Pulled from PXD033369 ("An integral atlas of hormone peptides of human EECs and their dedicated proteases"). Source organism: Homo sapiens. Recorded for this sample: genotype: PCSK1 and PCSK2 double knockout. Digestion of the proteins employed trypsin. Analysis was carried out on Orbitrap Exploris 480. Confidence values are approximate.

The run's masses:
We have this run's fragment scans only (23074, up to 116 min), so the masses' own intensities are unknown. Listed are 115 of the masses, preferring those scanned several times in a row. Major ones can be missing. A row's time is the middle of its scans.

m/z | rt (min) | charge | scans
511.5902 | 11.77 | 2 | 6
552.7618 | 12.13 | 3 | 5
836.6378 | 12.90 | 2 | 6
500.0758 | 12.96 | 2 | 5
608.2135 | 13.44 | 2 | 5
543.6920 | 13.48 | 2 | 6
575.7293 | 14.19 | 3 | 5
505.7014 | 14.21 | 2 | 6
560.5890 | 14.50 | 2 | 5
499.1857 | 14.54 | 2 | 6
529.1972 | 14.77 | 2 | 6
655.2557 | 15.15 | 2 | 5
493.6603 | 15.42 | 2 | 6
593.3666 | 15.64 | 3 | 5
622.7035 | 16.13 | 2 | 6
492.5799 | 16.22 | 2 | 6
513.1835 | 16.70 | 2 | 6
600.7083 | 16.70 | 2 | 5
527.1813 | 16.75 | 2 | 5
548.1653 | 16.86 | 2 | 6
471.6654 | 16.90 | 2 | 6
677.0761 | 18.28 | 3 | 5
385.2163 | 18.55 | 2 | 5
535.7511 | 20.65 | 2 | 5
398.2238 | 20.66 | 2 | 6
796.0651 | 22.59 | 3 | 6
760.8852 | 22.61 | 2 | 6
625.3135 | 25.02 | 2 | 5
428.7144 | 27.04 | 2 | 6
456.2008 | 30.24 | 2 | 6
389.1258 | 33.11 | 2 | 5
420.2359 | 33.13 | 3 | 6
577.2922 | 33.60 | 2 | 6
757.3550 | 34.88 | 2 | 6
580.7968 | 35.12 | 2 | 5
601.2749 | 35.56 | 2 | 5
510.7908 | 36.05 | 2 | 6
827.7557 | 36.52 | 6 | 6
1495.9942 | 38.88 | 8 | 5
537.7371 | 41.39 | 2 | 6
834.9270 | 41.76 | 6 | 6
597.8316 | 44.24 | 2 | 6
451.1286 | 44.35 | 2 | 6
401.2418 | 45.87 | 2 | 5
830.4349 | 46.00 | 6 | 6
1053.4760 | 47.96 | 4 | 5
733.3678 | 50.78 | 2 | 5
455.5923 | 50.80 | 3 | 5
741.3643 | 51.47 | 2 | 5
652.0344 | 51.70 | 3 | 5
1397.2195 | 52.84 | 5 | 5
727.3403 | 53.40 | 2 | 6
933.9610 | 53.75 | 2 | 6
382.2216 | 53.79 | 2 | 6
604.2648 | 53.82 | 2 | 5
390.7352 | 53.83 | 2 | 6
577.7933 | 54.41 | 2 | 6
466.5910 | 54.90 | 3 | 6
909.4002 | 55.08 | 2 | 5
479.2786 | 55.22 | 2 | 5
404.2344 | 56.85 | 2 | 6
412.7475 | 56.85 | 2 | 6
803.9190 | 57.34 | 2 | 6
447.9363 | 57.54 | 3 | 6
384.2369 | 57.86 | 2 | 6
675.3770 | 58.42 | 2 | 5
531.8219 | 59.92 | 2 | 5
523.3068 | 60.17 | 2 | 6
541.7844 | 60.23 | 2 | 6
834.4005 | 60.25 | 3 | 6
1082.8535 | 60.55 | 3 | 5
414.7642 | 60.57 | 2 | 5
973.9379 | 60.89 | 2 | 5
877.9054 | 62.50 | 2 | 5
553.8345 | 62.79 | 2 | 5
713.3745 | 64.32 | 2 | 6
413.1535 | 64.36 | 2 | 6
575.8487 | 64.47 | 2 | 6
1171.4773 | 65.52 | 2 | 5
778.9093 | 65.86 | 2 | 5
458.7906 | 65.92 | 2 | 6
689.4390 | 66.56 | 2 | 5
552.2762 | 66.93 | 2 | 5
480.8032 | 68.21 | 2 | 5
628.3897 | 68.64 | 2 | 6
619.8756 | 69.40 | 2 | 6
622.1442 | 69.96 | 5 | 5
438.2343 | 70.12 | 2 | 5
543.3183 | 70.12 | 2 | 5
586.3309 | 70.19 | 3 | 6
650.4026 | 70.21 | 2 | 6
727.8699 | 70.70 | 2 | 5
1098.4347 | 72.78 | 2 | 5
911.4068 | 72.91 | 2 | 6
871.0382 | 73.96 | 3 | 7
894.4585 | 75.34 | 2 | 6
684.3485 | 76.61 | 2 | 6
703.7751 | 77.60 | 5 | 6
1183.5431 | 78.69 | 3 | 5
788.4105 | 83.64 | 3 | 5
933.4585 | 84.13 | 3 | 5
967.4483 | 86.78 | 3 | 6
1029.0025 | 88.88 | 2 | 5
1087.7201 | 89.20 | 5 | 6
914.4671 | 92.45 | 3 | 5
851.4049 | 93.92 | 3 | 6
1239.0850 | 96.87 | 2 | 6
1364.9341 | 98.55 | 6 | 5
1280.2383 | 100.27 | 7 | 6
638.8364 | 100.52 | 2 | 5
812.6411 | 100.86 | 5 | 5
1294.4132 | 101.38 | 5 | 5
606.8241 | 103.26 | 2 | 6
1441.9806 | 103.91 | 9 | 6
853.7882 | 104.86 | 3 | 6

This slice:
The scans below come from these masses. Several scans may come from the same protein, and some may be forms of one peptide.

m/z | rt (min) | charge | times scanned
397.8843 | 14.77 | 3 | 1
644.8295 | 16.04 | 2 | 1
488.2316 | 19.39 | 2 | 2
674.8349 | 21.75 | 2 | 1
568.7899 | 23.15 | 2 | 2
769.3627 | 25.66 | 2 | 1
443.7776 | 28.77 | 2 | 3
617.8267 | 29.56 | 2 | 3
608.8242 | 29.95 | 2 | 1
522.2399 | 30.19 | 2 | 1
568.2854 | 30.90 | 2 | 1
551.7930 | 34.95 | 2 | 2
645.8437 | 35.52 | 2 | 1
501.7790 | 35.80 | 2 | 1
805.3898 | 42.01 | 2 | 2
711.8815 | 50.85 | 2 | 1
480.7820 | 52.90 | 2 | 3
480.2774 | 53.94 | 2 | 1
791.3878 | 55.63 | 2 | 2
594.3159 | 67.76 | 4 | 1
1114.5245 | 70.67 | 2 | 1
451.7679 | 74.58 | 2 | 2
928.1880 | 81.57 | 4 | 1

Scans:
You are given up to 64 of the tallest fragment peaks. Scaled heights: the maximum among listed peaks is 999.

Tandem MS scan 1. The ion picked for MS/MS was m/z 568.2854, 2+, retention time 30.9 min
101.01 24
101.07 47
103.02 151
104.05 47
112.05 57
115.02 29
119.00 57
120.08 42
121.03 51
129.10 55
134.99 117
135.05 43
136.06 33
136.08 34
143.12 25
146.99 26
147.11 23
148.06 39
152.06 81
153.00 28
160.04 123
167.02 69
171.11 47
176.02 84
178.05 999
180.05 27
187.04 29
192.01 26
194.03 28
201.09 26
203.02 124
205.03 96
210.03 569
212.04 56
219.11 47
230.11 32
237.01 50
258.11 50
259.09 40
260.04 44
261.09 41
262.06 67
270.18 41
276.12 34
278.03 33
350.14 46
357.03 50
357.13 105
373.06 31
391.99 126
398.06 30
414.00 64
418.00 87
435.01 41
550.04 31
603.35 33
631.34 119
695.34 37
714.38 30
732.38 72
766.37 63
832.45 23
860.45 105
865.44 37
Peptide matches:
* MMRLVTQQE (0.90)
Protein: Retinoid-inducible serine carboxypeptidase (SCPEP1, Q9HB40)
Matched peaks: {"148.06": "y1+ +E", "276.12": "y2+ +Q", "631.34": "b5+", "860.45": "b7+ +TQ", "258.11": "y2-H2O+", "259.09": "y2-NH3+", "714.38": "b6-H2O+", "603.35": "a5+", "832.45": "a7+", "101.07": "imm Q", "104.05": "imm M"}

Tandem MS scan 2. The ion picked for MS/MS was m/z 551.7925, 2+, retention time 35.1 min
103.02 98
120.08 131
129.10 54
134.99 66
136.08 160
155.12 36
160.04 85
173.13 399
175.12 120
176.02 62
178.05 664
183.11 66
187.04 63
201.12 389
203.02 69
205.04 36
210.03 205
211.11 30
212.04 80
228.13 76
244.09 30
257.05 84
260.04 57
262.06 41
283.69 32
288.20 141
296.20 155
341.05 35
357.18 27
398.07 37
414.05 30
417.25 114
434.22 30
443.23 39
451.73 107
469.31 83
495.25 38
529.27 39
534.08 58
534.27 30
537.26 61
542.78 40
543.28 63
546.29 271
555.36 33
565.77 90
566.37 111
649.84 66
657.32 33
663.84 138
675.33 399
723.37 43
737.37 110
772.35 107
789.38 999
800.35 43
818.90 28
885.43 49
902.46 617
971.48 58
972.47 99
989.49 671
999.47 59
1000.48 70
Peptide matches:
* LSLNEEEIR (0.99)
Protein: Syntenin-1 (SDCBP, O00560)
Matched peaks: {"175.12": "y1+ +R", "288.20": "y2+ +I", "417.25": "y3+ +E", "546.29": "y4+ +E", "675.33": "y5+ +E", "789.38": "y6+ +N", "902.46": "y7+ +L", "451.73": "y7++", "989.49": "y8+ +S", "495.25": "y8++", "201.12": "b2+ +LS", "657.32": "y5-H2O+", "772.35": "y6-NH3+", "885.43": "y7-NH3+", "971.48": "y8-H2O+", "972.47": "y8-NH3+", "183.11": "b2-H2O+", "296.20": "b3-H2O+", "173.13": "a2+", "542.78": "precursor-H2O++", "543.28": "precursor-NH3++", "228.13": "int(LN)", "244.09": "int(NE)", "357.18": "int(LNE)"}

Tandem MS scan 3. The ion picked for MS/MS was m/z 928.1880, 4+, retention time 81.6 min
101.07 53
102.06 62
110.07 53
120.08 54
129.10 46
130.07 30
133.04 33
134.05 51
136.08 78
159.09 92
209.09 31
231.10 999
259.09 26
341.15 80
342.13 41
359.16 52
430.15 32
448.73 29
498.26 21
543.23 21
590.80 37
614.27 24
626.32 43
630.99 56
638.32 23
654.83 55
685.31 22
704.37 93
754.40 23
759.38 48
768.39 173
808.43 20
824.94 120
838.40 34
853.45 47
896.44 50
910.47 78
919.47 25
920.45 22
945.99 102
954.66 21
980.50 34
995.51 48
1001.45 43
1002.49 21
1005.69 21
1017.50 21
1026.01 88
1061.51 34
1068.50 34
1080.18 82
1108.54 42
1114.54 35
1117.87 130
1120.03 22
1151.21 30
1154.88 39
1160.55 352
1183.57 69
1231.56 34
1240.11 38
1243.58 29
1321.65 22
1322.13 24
Peptide matches:
* REC(+57.02)ISIHVGQAGVQIGNAC(+57.02)WELYC(+57.02)LEHGIQPD (0.99)
Protein: Tubulin alpha-1B chain (TUBA1B, P68363) (or a close relative)
Matched peaks: {"134.05": "y1+ +D", "231.10": "y2+ +P", "359.16": "y3+ +Q", "1231.56": "y10+", "759.38": "b6+", "896.44": "b7+ +H", "448.73": "b7++", "995.51": "b8+ +V", "498.26": "b8++", "590.80": "b10++ +GQ", "626.32": "b11++ +A", "654.83": "b12++ +G", "704.37": "b13++ +V", "768.39": "b14++ +Q", "824.94": "b15++ +I", "853.45": "b16++ +G", "910.47": "b17++ +N", "945.99": "b18++ +A", "630.99": "b18+++", "1026.01": "b19++ +C(+57.02)", "1183.57": "b21++ +WE", "1240.11": "b22++ +L", "1080.18": "b28+++", "1117.87": "b29+++ +I", "1160.55": "b30+++ +Q", "341.15": "y3-H2O+", "342.13": "y3-NH3+", "101.07": "imm Q", "102.06": "imm E", "110.07": "imm H", "133.04": "imm C(cam)", "136.08": "imm Y", "159.09": "imm W"}

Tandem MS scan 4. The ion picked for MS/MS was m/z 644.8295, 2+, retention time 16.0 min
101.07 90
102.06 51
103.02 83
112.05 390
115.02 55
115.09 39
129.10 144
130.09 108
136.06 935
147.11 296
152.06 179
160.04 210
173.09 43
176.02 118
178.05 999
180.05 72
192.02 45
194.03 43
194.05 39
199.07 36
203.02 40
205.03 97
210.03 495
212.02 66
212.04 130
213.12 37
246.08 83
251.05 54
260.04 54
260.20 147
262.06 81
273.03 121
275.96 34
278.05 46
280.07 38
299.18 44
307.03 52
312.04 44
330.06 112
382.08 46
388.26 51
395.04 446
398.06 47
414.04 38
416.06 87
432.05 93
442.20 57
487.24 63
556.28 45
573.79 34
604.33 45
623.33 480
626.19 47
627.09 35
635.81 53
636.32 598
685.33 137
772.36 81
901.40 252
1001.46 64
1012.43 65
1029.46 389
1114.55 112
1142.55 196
Peptide matches:
* (+43.01)-VRQEESEQIK (0.65)
Protein: Keratin, type II cytoskeletal 7 (KRT7, P08729) (or a close relative), if the peptide is right
Matched peaks: {"147.11": "y1+ +K", "260.20": "y2+ +I", "388.26": "y3+ +Q", "604.33": "y5+ +SE", "573.79": "y9++", "299.18": "b2+ +(+43.01)-VR", "556.28": "b4+ +QE", "685.33": "b5+ +E", "772.36": "b6+ +S", "901.40": "b7+ +E", "1029.46": "b8+ +Q", "1142.55": "b9+ +I", "129.10": "y1-H2O+", "130.09": "y1-NH3+", "442.20": "b7-H2O++", "1012.43": "b8-NH3+", "115.09": "a1+", "1001.46": "a8+", "1114.55": "a9+", "636.32": "precursor-NH3++", "101.07": "imm Q", "102.06": "imm E"}

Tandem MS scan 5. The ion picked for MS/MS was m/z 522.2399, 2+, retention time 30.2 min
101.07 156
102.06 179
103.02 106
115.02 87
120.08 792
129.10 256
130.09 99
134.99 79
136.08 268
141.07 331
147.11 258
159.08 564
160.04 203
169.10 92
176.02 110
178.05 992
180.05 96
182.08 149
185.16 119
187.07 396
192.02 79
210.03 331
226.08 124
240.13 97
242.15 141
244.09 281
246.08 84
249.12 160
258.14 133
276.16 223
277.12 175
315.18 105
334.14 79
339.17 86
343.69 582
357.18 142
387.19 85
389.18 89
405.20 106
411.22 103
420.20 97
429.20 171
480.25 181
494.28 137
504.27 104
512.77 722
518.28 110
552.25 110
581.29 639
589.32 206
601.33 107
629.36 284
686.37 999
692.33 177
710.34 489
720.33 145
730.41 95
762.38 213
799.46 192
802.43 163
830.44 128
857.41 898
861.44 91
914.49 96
Peptide matches:
* GEFETGFEK (0.99)
Protein: Eukaryotic peptide chain release factor GTP-binding subunit ERF3A (GSPT1, P15170) (or a close relative)
Matched peaks: {"147.11": "y1+ +K", "276.16": "y2+ +E", "480.25": "y4+ +GF", "581.29": "y5+ +T", "710.34": "y6+ +E", "857.41": "y7+ +F", "429.20": "y7++", "187.07": "b2+ +GE", "334.14": "b3+ +F", "129.10": "y1-H2O+", "130.09": "y1-NH3+", "258.14": "y2-H2O+", "692.33": "y6-H2O+", "420.20": "y7-H2O++", "159.08": "a2+", "102.06": "imm E", "120.08": "imm F"}

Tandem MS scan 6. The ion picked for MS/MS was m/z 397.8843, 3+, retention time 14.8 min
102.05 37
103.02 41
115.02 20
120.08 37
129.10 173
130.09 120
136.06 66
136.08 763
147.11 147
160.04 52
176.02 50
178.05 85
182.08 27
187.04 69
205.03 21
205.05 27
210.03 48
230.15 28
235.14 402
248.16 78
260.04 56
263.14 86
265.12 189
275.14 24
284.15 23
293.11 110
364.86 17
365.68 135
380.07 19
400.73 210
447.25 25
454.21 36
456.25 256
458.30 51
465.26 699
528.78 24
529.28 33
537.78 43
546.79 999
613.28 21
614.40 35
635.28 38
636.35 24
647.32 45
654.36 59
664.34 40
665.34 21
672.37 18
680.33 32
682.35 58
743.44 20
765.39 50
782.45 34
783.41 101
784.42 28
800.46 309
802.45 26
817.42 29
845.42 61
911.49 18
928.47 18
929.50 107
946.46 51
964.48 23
Peptide matches:
* VYEGERPLTK (0.99)
Protein: Endoplasmic reticulum chaperone BiP (HSPA5, P11021)
Matched peaks: {"147.11": "y1+ +K", "248.16": "y2+ +T", "458.30": "y4+ +PL", "614.40": "y5+ +R", "743.44": "y6+ +E", "800.46": "y7+ +G", "400.73": "y7++", "929.50": "y8+ +E", "465.26": "y8++", "546.79": "y9++ +Y", "364.86": "y9+++", "263.14": "b2+ +VY", "129.10": "y1-H2O+", "130.09": "y1-NH3+", "230.15": "y2-H2O+", "782.45": "y7-H2O+", "911.49": "y8-H2O+", "456.25": "y8-H2O++", "537.78": "y9-H2O++", "235.14": "a2+", "265.12": "int(YE-CO)", "293.11": "int(YE)", "102.05": "imm E", "136.08": "imm Y"}

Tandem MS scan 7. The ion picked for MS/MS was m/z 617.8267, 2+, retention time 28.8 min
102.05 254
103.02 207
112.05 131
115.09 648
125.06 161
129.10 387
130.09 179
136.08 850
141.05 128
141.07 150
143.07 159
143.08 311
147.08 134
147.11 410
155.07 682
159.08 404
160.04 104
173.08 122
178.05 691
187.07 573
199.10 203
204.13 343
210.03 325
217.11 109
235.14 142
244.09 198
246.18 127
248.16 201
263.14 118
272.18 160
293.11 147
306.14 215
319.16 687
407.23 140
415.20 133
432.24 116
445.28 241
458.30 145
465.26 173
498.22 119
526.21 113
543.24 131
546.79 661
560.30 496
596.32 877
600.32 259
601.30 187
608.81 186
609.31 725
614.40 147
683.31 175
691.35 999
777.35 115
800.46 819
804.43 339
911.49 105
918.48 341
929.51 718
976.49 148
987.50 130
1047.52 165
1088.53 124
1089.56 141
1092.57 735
Compared with scan 6, this peptide measures about 43.01 Da heavier. Shared peaks include that scan's y1+, y2+, y4+, y5+, y7+, y8+, y8++ and y9++. Shifted by that mass: that scan's b2+ to 306.14.
Peptide matches:
* (+43.01)-VYEGERPLTK (0.85)
Protein: Endoplasmic reticulum chaperone BiP (HSPA5, P11021)
Matched peaks: {"147.11": "y1+ +K", "248.16": "y2+ +T", "458.30": "y4+ +PL", "614.40": "y5+ +R", "800.46": "y7+ +GE", "929.51": "y8+ +E", "465.26": "y8++", "1092.57": "y9+ +Y", "546.79": "y9++", "143.08": "b1+ +(+43.01)-V", "306.14": "b2+ +Y", "777.35": "b6+", "987.50": "b8+ +PL", "1088.53": "b9+ +T", "129.10": "y1-H2O+", "130.09": "y1-NH3+", "911.49": "y8-H2O+", "115.09": "a1+", "609.31": "precursor-NH3++", "102.05": "imm E", "136.08": "imm Y"}

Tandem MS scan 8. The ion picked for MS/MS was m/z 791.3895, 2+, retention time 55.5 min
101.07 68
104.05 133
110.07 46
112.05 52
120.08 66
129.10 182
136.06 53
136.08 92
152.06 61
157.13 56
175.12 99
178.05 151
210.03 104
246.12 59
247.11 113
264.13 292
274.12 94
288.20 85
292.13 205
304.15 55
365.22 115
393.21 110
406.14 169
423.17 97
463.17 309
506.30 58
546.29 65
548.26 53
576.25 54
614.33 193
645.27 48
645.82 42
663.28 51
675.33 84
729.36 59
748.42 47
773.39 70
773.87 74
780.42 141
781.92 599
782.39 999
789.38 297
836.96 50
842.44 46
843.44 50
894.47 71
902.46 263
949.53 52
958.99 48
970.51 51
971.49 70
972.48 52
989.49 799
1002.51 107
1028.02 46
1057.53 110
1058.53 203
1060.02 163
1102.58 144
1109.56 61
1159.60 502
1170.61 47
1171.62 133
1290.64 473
Compared with scan 2, this peptide measures about 479.19 Da heavier. Shared peaks include scan 2's y1+, y2+, y4+, y5+, y6+, y7+ and y8+.
Peptide matches:
* QYMGLSLNEEEIR (0.99)
Protein: Syntenin-1 (SDCBP, O00560)
Matched peaks: {"175.12": "y1+ +R", "288.20": "y2+ +I", "546.29": "y4+ +EE", "675.33": "y5+ +E", "789.38": "y6+ +N", "902.46": "y7+ +L", "989.49": "y8+ +S", "1102.58": "y9+ +L", "1159.60": "y10+ +G", "1290.64": "y11+ +M", "645.82": "y11++", "292.13": "b2+ +QY", "423.17": "b3+ +M", "971.49": "y8-H2O+", "274.12": "b2-H2O+", "406.14": "b3-NH3+", "463.17": "b4-NH3+", "576.25": "b5-NH3+", "663.28": "b6-NH3+", "101.07": "a1+", "264.13": "a2+", "782.39": "precursor-H2O++", "104.05": "imm M", "136.08": "imm Y"}

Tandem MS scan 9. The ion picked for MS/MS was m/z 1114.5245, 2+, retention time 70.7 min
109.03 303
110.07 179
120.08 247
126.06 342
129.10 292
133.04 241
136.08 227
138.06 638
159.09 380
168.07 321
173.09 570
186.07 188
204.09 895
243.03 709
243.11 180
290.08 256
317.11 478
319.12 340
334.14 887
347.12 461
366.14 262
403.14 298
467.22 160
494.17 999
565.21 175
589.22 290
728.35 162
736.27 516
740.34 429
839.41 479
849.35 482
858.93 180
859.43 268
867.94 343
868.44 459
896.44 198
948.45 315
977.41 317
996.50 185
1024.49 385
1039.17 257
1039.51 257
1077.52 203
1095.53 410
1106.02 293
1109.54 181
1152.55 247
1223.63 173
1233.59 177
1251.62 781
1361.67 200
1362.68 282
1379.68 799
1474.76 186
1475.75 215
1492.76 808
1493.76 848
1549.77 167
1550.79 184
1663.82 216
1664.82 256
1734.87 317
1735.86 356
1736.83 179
Peptide matches:
* EC(+57.02)ISIHVGQAGVQIGNAC(+57.02)WE (0.99)
Protein: Tubulin alpha-1B chain (TUBA1B, P68363) (or a close relative)
Matched peaks: {"334.14": "y2+ +WE", "494.17": "y3+ +C(+57.02)", "565.21": "y4+ +A", "736.27": "y6+ +GN", "849.35": "y7+ +I", "977.41": "y8+ +Q", "290.08": "b2+ +EC(+57.02)", "740.34": "b6+", "839.41": "b7+ +V", "896.44": "b8+ +G", "1024.49": "b9+ +Q", "1095.53": "b10+ +A", "1152.55": "b11+ +G", "1251.62": "b12+ +V", "1379.68": "b13+ +Q", "1492.76": "b14+ +I", "1549.77": "b15+ +G", "1663.82": "b16+ +N", "1734.87": "b17+ +A", "867.94": "b17++", "1077.52": "b10-H2O+", "1361.67": "b13-H2O+", "1474.76": "b14-H2O+", "1475.75": "b14-NH3+", "858.93": "b17-H2O++", "859.43": "b17-NH3++", "868.44": "a8+", "996.50": "a9+", "1223.63": "a12+", "1106.02": "precursor-NH3++", "243.11": "int(GNA)", "319.12": "int(C(+57.02)W-CO)", "347.12": "int(C(+57.02)W)", "403.14": "int(GNAC(+57.02))", "110.07": "imm H", "133.04": "imm C(cam)", "159.09": "imm W", "1362.68": "b13-H2O+ isotope", "1493.76": "b14+ isotope", "1550.79": "b15+ isotope", "1664.82": "b16+ isotope"}

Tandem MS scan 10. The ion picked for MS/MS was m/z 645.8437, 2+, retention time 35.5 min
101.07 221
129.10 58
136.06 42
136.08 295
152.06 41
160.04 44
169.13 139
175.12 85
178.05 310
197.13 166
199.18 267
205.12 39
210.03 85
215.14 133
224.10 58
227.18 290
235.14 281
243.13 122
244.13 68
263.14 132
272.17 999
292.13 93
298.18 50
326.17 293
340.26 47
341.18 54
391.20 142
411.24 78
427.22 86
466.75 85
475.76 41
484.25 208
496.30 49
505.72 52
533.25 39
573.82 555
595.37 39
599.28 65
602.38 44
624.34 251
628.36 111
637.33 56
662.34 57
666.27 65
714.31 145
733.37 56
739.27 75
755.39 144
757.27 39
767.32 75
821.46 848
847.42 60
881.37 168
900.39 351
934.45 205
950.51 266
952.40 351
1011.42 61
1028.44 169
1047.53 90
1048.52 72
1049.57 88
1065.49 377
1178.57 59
Peptide matches:
* (+43.01)-TPVEPEVAIHR (0.90)
Protein: Small ribosomal subunit protein uS10 (RPS20, P60866)
Matched peaks: {"175.12": "y1+ +R", "496.30": "y4+ +AIH", "595.37": "y5+ +V", "821.46": "y7+ +PE", "411.24": "y7++", "950.51": "y8+ +E", "475.76": "y8++", "1049.57": "y9+ +V", "573.82": "y10++ +P", "341.18": "b3+ +(+43.01)-TPV", "466.75": "y8-H2O++", "224.10": "b2-H2O+", "637.33": "precursor-NH3++", "326.17": "int(PVE)"}

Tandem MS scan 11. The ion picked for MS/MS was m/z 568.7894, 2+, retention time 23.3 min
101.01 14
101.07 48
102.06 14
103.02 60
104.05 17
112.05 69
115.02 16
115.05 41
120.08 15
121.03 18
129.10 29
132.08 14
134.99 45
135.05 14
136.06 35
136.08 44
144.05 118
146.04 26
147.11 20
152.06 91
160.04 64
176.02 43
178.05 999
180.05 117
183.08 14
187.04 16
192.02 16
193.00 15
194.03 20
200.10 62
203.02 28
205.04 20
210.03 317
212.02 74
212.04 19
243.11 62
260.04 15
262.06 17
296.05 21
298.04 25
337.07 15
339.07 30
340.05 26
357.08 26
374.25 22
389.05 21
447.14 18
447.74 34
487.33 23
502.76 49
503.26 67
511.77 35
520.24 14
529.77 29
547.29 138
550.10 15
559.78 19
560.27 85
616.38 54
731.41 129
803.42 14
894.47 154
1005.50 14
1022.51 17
Peptide matches:
* (+43.01)-AQYDELARK (0.90)
Protein: Keratin, type I cytoskeletal 18 (KRT18, P05783) (or a close relative)
Matched peaks: {"147.11": "y1+ +K", "374.25": "y3+ +AR", "487.33": "y4+ +L", "616.38": "y5+ +E", "731.41": "y6+ +D", "894.47": "y7+ +Y", "447.74": "y7++", "1022.51": "y8+ +Q", "511.77": "y8++", "115.05": "b1+ +(+43.01)-A", "243.11": "b2+ +Q", "129.10": "y1-H2O+", "1005.50": "y8-NH3+", "502.76": "y8-H2O++", "503.26": "y8-NH3++", "559.78": "precursor-H2O++", "560.27": "precursor-NH3++", "101.07": "imm Q", "102.06": "imm E", "136.08": "imm Y"}

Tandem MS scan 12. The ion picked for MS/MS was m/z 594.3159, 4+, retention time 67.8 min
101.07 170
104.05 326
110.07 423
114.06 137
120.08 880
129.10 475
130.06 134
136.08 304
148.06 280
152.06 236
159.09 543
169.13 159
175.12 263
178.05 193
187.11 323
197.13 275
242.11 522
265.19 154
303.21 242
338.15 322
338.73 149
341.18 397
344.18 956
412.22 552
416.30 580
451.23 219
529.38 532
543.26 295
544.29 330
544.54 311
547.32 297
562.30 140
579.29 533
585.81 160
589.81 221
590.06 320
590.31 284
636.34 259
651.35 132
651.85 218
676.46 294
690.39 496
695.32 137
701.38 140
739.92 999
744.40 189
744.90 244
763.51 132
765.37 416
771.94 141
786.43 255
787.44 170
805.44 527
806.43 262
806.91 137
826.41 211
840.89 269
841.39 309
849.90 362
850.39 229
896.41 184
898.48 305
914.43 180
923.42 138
Peptide matches:
* (+42.01)-SAHLQWMVVRNC(+57.02)SSFLIKR (0.99)
Protein: Large ribosomal subunit protein eL28 (RPL28, P46779)
Matched peaks: {"175.12": "y1+ +R", "303.21": "y2+ +K", "416.30": "y3+ +I", "529.38": "y4+ +L", "265.19": "y4++", "676.46": "y5+ +F", "338.73": "y5++", "690.39": "y11++", "739.92": "y12++ +V", "805.44": "y13++ +M", "898.48": "y14++ +W", "544.29": "y17++++ +HLQ", "338.15": "b3+ +(+42.01)-SAH", "451.23": "b4+ +L", "579.29": "b5+ +Q", "765.37": "b6+ +W", "896.41": "b7+ +M", "849.90": "b14++", "923.42": "b15++ +F", "840.89": "b14-H2O++", "841.39": "b14-NH3++", "914.43": "b15-H2O++", "589.81": "precursor-H2O++++", "590.06": "precursor-NH3++++", "101.07": "imm Q", "104.05": "imm M", "110.07": "imm H", "120.08": "imm F", "159.09": "imm W", "544.54": "y17++++ isotope", "590.31": "precursor-NH3++++ isotope"}

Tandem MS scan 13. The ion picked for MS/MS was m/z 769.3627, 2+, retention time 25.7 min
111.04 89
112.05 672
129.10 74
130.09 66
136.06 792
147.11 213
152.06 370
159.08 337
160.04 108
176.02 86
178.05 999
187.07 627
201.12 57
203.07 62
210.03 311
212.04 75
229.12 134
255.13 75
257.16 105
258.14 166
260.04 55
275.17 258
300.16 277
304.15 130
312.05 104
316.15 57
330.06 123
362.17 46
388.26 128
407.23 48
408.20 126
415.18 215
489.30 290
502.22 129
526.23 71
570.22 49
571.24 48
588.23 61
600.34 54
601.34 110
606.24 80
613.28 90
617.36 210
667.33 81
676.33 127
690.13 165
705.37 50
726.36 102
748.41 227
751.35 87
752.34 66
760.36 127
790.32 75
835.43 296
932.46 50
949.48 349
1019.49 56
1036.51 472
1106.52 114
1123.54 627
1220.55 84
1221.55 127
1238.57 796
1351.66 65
Peptide matches:
* DALDSSNSMQTIQK (0.99)
Protein: Keratin, type I cytoskeletal 18 (KRT18, P05783) (or a close relative)
Matched peaks: {"147.11": "y1+ +K", "275.17": "y2+ +Q", "388.26": "y3+ +I", "489.30": "y4+ +T", "617.36": "y5+ +Q", "748.41": "y6+ +M", "835.43": "y7+ +S", "949.48": "y8+ +N", "1036.51": "y9+ +S", "1123.54": "y10+ +S", "1238.57": "y11+ +D", "1351.66": "y12+ +L", "676.33": "y12++", "187.07": "b2+ +DA", "300.16": "b3+ +L", "415.18": "b4+ +D", "502.22": "b5+ +S", "790.32": "b8+ +SNS", "129.10": "y1-H2O+", "130.09": "y1-NH3+", "257.16": "y2-H2O+", "258.14": "y2-NH3+", "600.34": "y5-NH3+", "932.46": "y8-NH3+", "1019.49": "y9-NH3+", "1106.52": "y10-NH3+", "1220.55": "y11-H2O+", "1221.55": "y11-NH3+", "571.24": "b6-H2O+", "159.08": "a2+", "760.36": "precursor-H2O++", "201.12": "int(LD-CO)", "203.07": "int(DS)", "229.12": "int(LD)", "316.15": "int(LDS)"}

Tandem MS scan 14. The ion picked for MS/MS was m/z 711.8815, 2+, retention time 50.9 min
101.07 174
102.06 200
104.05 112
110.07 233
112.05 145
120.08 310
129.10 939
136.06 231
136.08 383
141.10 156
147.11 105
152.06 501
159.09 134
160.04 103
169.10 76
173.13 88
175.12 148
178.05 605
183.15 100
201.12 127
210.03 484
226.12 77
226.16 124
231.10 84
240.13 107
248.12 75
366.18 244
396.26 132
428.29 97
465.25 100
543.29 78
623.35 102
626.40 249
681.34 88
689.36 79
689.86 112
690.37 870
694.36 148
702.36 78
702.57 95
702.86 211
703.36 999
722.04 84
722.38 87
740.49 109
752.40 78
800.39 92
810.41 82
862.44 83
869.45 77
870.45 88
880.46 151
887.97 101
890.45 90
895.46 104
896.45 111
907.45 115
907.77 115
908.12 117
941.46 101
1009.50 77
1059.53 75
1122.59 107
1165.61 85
Peptide matches:
* (+43.01)-TRLEQEIATYR (0.60)
Protein: Keratin, type I cytoskeletal 13 (KRT13, P13646) (or a close relative), a common contaminant, if the peptide is right
Matched peaks: {"175.12": "y1+ +R", "623.35": "y5+", "752.40": "y6+ +E", "880.46": "y7+ +Q", "1009.50": "y8+ +E", "1122.59": "y9+ +L", "543.29": "b4+", "800.39": "b6+ +QE", "862.44": "y7-H2O+", "895.46": "b7-H2O+", "896.45": "b7-NH3+", "702.86": "precursor-H2O++", "703.36": "precursor-NH3++", "101.07": "imm Q", "102.06": "imm E", "136.08": "imm Y"}

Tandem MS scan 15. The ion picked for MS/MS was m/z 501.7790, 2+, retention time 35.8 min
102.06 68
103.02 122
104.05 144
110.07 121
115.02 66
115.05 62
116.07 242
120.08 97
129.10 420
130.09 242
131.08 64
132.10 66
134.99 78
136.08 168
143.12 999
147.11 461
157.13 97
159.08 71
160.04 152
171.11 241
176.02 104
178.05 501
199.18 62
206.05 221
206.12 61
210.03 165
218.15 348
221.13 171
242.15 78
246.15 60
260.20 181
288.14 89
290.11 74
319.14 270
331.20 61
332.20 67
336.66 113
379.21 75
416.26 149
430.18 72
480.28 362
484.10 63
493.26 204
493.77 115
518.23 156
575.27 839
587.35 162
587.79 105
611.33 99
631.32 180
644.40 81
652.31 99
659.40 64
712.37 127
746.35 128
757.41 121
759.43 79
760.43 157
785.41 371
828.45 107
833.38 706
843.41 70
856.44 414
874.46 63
Peptide matches:
* (+43.01)-NFRNPLAK (0.70)
Protein: Alpha-enolase (ENO1, P06733), if the peptide is right
Matched peaks: {"147.11": "y1+ +K", "218.15": "y2+ +A", "575.27": "b4+", "288.14": "b4++", "336.66": "b5++ +P", "785.41": "b6+ +L", "856.44": "b7+ +A", "129.10": "y1-H2O+", "130.09": "y1-NH3+", "757.41": "a6+", "828.45": "a7+", "493.26": "precursor-NH3++", "120.08": "imm F"}

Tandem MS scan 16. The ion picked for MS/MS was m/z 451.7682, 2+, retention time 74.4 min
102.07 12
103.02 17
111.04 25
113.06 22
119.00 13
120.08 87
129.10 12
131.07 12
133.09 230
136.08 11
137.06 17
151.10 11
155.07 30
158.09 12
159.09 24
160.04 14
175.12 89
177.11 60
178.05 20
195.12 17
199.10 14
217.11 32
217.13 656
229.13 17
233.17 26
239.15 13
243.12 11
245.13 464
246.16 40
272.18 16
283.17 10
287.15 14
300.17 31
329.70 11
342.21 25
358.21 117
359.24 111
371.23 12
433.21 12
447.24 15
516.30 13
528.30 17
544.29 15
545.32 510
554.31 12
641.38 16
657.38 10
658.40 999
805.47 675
Peptide matches:
* PFLWLAR (0.99)
Protein: GTP-binding nuclear protein Ran (RAN, P62826)
Matched peaks: {"175.12": "y1+ +R", "246.16": "y2+ +A", "359.24": "y3+ +L", "545.32": "y4+ +W", "658.40": "y5+ +L", "329.70": "y5++", "805.47": "y6+ +F", "245.13": "b2+ +PF", "358.21": "b3+ +L", "544.29": "b4+ +W", "657.38": "b5+ +L", "158.09": "y1-NH3+", "229.13": "y2-NH3+", "342.21": "y3-NH3+", "528.30": "y4-NH3+", "641.38": "y5-NH3+", "217.13": "a2+", "516.30": "a4+", "272.18": "int(LW-CO)", "300.17": "int(LW)", "447.24": "int(FLW)", "120.08": "imm F", "159.09": "imm W"}

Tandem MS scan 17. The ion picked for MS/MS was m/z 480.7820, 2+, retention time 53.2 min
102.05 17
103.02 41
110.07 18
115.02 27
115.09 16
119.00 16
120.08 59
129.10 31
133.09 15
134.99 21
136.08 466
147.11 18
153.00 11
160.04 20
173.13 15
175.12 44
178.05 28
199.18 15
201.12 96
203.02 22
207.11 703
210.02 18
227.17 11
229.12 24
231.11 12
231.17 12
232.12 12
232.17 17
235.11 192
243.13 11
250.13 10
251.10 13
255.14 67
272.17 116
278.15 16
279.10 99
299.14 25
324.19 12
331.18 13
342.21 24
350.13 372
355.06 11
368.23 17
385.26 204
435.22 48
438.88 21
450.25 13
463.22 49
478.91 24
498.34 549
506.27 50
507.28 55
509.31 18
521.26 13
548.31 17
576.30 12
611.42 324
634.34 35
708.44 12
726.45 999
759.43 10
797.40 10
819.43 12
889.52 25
Peptide matches:
* AYDIILPR (0.99)
Protein: G-protein coupled receptor family C group 5 member C (GPRC5C, Q9NQ84)
Matched peaks: {"175.12": "y1+ +R", "272.17": "y2+ +P", "385.26": "y3+ +L", "498.34": "y4+ +I", "611.42": "y5+ +I", "726.45": "y6+ +D", "889.52": "y7+ +Y", "235.11": "b2+ +AY", "350.13": "b3+ +D", "463.22": "b4+ +I", "255.14": "y2-NH3+", "368.23": "y3-NH3+", "708.44": "y6-H2O+", "207.11": "a2+", "435.22": "a4+", "199.18": "int(II-CO)", "201.12": "int(DI-CO)", "227.17": "int(II)", "229.12": "int(DI)", "251.10": "int(YD-CO)", "279.10": "int(YD)", "136.08": "imm Y"}

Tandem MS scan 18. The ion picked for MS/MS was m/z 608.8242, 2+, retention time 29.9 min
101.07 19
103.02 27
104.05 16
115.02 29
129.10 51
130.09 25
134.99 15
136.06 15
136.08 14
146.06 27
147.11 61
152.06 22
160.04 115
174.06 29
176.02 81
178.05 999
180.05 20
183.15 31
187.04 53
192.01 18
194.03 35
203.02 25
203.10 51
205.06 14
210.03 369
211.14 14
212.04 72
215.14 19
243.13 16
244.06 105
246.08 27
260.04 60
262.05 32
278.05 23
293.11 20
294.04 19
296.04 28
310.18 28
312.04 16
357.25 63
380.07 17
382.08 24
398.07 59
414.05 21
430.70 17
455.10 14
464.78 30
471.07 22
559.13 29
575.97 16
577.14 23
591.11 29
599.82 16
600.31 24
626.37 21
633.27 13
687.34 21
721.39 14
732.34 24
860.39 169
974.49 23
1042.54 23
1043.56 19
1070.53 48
Peptide matches:
* (+42.01)-MDTSRVQPIK (0.99)
Protein: Small ribosomal subunit protein eS28 (RPS28, P62857)
Matched peaks: {"147.11": "y1+ +K", "357.25": "y3+ +PI", "464.78": "y8++", "174.06": "b1+ +(+42.01)-M", "633.27": "b5+", "732.34": "b6+ +V", "860.39": "b7+ +Q", "430.70": "b7++", "1070.53": "b9+ +PI", "129.10": "y1-H2O+", "130.09": "y1-NH3+", "146.06": "a1+", "1042.54": "a9+", "599.82": "precursor-H2O++", "600.31": "precursor-NH3++", "101.07": "imm Q", "104.05": "imm M"}

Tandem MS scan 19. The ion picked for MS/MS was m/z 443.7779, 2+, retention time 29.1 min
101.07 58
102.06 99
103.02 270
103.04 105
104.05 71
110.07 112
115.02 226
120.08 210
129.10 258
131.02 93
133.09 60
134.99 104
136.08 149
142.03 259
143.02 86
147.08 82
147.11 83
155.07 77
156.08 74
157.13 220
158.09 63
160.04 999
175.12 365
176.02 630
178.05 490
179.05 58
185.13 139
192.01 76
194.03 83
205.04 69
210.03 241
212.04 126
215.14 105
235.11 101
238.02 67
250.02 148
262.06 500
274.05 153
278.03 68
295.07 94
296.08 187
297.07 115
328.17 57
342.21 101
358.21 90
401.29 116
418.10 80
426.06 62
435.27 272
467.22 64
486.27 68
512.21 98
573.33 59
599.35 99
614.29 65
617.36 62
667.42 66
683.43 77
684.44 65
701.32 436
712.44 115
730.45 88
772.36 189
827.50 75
Peptide matches:
* RLSELLR (0.70)
Protein: Heat shock protein HSP 90-beta (HSP90AB1, P08238) (or a close relative), if the peptide is right
Matched peaks: {"175.12": "y1+ +R", "401.29": "y3+ +LL", "617.36": "y5+ +SE", "730.45": "y6+ +L", "486.27": "b4+", "599.35": "b5+ +L", "712.44": "b6+ +L", "158.09": "y1-NH3+", "684.44": "a6+", "435.27": "precursor-NH3++", "102.06": "imm E"}

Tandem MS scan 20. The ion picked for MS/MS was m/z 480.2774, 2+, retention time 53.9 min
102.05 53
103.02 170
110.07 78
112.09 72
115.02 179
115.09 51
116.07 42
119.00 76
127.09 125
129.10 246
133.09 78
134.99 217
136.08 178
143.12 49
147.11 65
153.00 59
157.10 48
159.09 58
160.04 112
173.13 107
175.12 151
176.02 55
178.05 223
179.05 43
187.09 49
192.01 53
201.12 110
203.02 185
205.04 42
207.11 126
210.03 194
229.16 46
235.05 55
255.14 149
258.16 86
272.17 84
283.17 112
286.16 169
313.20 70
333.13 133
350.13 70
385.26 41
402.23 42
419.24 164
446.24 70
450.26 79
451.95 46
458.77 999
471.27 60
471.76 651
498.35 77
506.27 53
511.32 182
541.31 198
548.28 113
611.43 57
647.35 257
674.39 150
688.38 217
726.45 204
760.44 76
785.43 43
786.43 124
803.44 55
Peptide matches:
* (+43.01)-LRVEFPR (0.85)
Protein: Serine/arginine-rich splicing factor 1 (SRSF1, Q07955) (or a close relative)
Matched peaks: {"175.12": "y1+ +R", "272.17": "y2+ +P", "419.24": "y3+ +F", "548.28": "y4+ +E", "647.35": "y5+ +V", "157.10": "b1+ +(+43.01)-L", "313.20": "b2+ +R", "541.31": "b4+ +VE", "688.38": "b5+ +F", "785.43": "b6+ +P", "255.14": "y2-NH3+", "786.43": "y6-NH3+", "129.10": "a1+", "471.27": "precursor-H2O++", "471.76": "precursor-NH3++", "102.05": "imm E", "112.09": "imm R-NH3"}

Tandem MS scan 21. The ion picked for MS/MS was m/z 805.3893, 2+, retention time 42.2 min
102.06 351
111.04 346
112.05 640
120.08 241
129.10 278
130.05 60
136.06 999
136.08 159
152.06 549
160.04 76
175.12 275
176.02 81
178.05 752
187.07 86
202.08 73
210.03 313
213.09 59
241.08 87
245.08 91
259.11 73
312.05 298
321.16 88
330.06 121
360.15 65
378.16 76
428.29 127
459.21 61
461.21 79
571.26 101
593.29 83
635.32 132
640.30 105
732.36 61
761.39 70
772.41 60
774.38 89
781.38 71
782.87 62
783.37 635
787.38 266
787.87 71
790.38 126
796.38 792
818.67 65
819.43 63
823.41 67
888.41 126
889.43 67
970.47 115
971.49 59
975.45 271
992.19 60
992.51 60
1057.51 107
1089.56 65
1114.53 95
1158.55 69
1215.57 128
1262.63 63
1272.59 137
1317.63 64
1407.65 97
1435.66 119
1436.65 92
Peptide matches:
* (+42.01)-SFTTRSTFSTNYR (0.99)
Protein: Keratin, type I cytoskeletal 18 (KRT18, P05783) (or a close relative)
Matched peaks: {"175.12": "y1+ +R", "640.30": "y5+", "787.38": "y6+ +F", "888.41": "y7+ +T", "975.45": "y8+ +S", "130.05": "b1+ +(+42.01)-S", "378.16": "b3+ +FT", "635.32": "b5+ +TR", "970.47": "b8+ +STF", "1057.51": "b9+ +S", "1158.55": "b10+ +T", "1272.59": "b11+ +N", "1435.66": "b12+ +Y", "321.16": "y2-NH3+", "1114.53": "y9-NH3+", "1215.57": "y10-NH3+", "732.36": "y12-NH3++", "259.11": "b2-H2O+", "360.15": "b3-H2O+", "461.21": "b4-H2O+", "571.26": "b10-NH3++", "102.06": "a1+", "796.38": "precursor-H2O++", "120.08": "imm F", "136.08": "imm Y"}

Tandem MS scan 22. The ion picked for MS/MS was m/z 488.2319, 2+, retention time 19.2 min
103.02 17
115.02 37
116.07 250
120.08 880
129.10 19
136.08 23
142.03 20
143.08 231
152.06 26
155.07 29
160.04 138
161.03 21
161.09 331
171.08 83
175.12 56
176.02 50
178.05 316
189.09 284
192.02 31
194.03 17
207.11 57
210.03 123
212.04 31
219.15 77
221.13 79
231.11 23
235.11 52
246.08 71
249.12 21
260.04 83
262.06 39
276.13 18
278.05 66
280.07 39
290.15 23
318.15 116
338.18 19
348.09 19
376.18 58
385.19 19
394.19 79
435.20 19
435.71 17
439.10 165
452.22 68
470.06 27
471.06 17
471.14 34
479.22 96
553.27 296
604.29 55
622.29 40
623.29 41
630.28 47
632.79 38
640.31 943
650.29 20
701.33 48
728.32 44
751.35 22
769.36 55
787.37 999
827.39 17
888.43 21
Relative to scan 21, the neutral mass is about 634.31 Da lighter. Shared peaks include that scan's y1+, y5+, y6+ and y7+.
Peptide matches:
* STFSTNYR (0.99)
Protein: Keratin, type I cytoskeletal 18 (KRT18, P05783) (or a close relative)
Matched peaks: {"175.12": "y1+ +R", "338.18": "y2+ +Y", "452.22": "y3+ +N", "553.27": "y4+ +T", "640.31": "y5+ +S", "787.37": "y6+ +F", "394.19": "y6++", "888.43": "y7+ +T", "189.09": "b2+ +ST", "435.20": "y3-NH3+", "622.29": "y5-H2O+", "769.36": "y6-H2O+", "385.19": "y6-H2O++", "435.71": "y7-H2O++", "171.08": "b2-H2O+", "318.15": "b3-H2O+", "161.09": "a2+", "479.22": "precursor-H2O++", "207.11": "int(FS-CO)", "221.13": "int(TF-CO)", "231.11": "int(TF-H2O)", "235.11": "int(FS)", "249.12": "int(TF)", "120.08": "imm F", "136.08": "imm Y"}

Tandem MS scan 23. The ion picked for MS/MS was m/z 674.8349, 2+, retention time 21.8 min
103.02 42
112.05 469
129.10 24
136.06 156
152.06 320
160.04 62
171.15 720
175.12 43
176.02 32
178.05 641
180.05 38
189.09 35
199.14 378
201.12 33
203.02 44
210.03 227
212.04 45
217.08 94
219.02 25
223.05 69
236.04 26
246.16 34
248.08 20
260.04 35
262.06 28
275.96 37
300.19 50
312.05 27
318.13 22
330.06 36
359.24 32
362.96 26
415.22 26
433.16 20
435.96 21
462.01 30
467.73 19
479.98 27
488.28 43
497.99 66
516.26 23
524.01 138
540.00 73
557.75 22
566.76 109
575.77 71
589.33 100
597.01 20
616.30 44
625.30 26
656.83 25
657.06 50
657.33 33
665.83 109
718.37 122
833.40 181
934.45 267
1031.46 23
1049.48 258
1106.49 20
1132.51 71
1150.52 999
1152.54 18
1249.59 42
Peptide matches:
* VVTDTDETELAR (0.99)
Protein: Eukaryotic translation initiation factor 2 subunit 1 (EIF2S1, P05198)
Matched peaks: {"175.12": "y1+ +R", "246.16": "y2+ +A", "359.24": "y3+ +L", "488.28": "y4+ +E", "589.33": "y5+ +T", "718.37": "y6+ +E", "833.40": "y7+ +D", "934.45": "y8+ +T", "467.73": "y8++", "1049.48": "y9+ +D", "1150.52": "y10+ +T", "575.77": "y10++", "1249.59": "y11+ +V", "625.30": "y11++", "199.14": "b2+ +VV", "300.19": "b3+ +T", "415.22": "b4+ +D", "1031.46": "y9-H2O+", "1132.51": "y10-H2O+", "566.76": "y10-H2O++", "616.30": "y11-H2O++", "171.15": "a2+", "665.83": "precursor-H2O++", "189.09": "int(TD-CO)", "201.12": "int(VT)", "217.08": "int(TD)", "318.13": "int(TDT)", "433.16": "int(TDTD)"}

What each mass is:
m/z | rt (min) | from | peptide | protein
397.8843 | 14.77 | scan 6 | VYEGERPLTK | HSPA5
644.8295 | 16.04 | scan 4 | (+43.01)-VRQEESEQIK (uncertain) | KRT7 (or a close relative), if the peptide is right
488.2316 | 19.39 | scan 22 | STFSTNYR | KRT18 (or a close relative)
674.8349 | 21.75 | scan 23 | VVTDTDETELAR | EIF2S1
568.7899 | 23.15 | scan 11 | (+43.01)-AQYDELARK | KRT18 (or a close relative)
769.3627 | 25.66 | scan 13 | DALDSSNSMQTIQK | KRT18 (or a close relative)
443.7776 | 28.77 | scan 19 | RLSELLR (uncertain) | HSP90AB1 (or a close relative), if the peptide is right
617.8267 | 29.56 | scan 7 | (+43.01)-VYEGERPLTK | HSPA5
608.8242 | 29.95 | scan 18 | (+42.01)-MDTSRVQPIK | RPS28
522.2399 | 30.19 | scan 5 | GEFETGFEK | GSPT1 (or a close relative)
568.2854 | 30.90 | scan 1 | MMRLVTQQE | SCPEP1
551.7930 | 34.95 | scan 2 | LSLNEEEIR | SDCBP
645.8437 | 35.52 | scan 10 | (+43.01)-TPVEPEVAIHR | RPS20
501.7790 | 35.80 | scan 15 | (+43.01)-NFRNPLAK (uncertain) | ENO1, if the peptide is right
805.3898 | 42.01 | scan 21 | (+42.01)-SFTTRSTFSTNYR | KRT18 (or a close relative)
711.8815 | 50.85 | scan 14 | (+43.01)-TRLEQEIATYR (uncertain) | KRT13 (or a close relative), a contaminant, if the peptide is right
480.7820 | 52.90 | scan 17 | AYDIILPR | GPRC5C
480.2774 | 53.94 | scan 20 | (+43.01)-LRVEFPR | SRSF1 (or a close relative)
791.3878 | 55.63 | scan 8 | QYMGLSLNEEEIR | SDCBP
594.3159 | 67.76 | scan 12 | (+42.01)-SAHLQWMVVRNC(+57.02)SSFLIKR | RPL28
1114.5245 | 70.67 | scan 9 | EC(+57.02)ISIHVGQAGVQIGNAC(+57.02)WE | TUBA1B (or a close relative)
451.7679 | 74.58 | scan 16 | PFLWLAR | RAN
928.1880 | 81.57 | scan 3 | REC(+57.02)ISIHVGQAGVQIGNAC(+57.02)WELYC(+57.02)LEHGIQPD | TUBA1B (or a close relative)

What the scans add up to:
- Scans 2 and 8: 2 peptides of Syntenin-1 (SDCBP, O00560). These scans cover residues 55-67 of its 298 residues.
- Scans 3 and 9: 2 peptides of Tubulin alpha-1B chain (TUBA1B, P68363). These scans cover residues 2-33 of its 451 residues. Each could also come from a close relative.
- Scans 11, 13, 21 and 22: 4 peptides of Keratin, type I cytoskeletal 18 (KRT18, P05783). These scans cover residues 2-14, 254-262 and 394-407 of its 430 residues.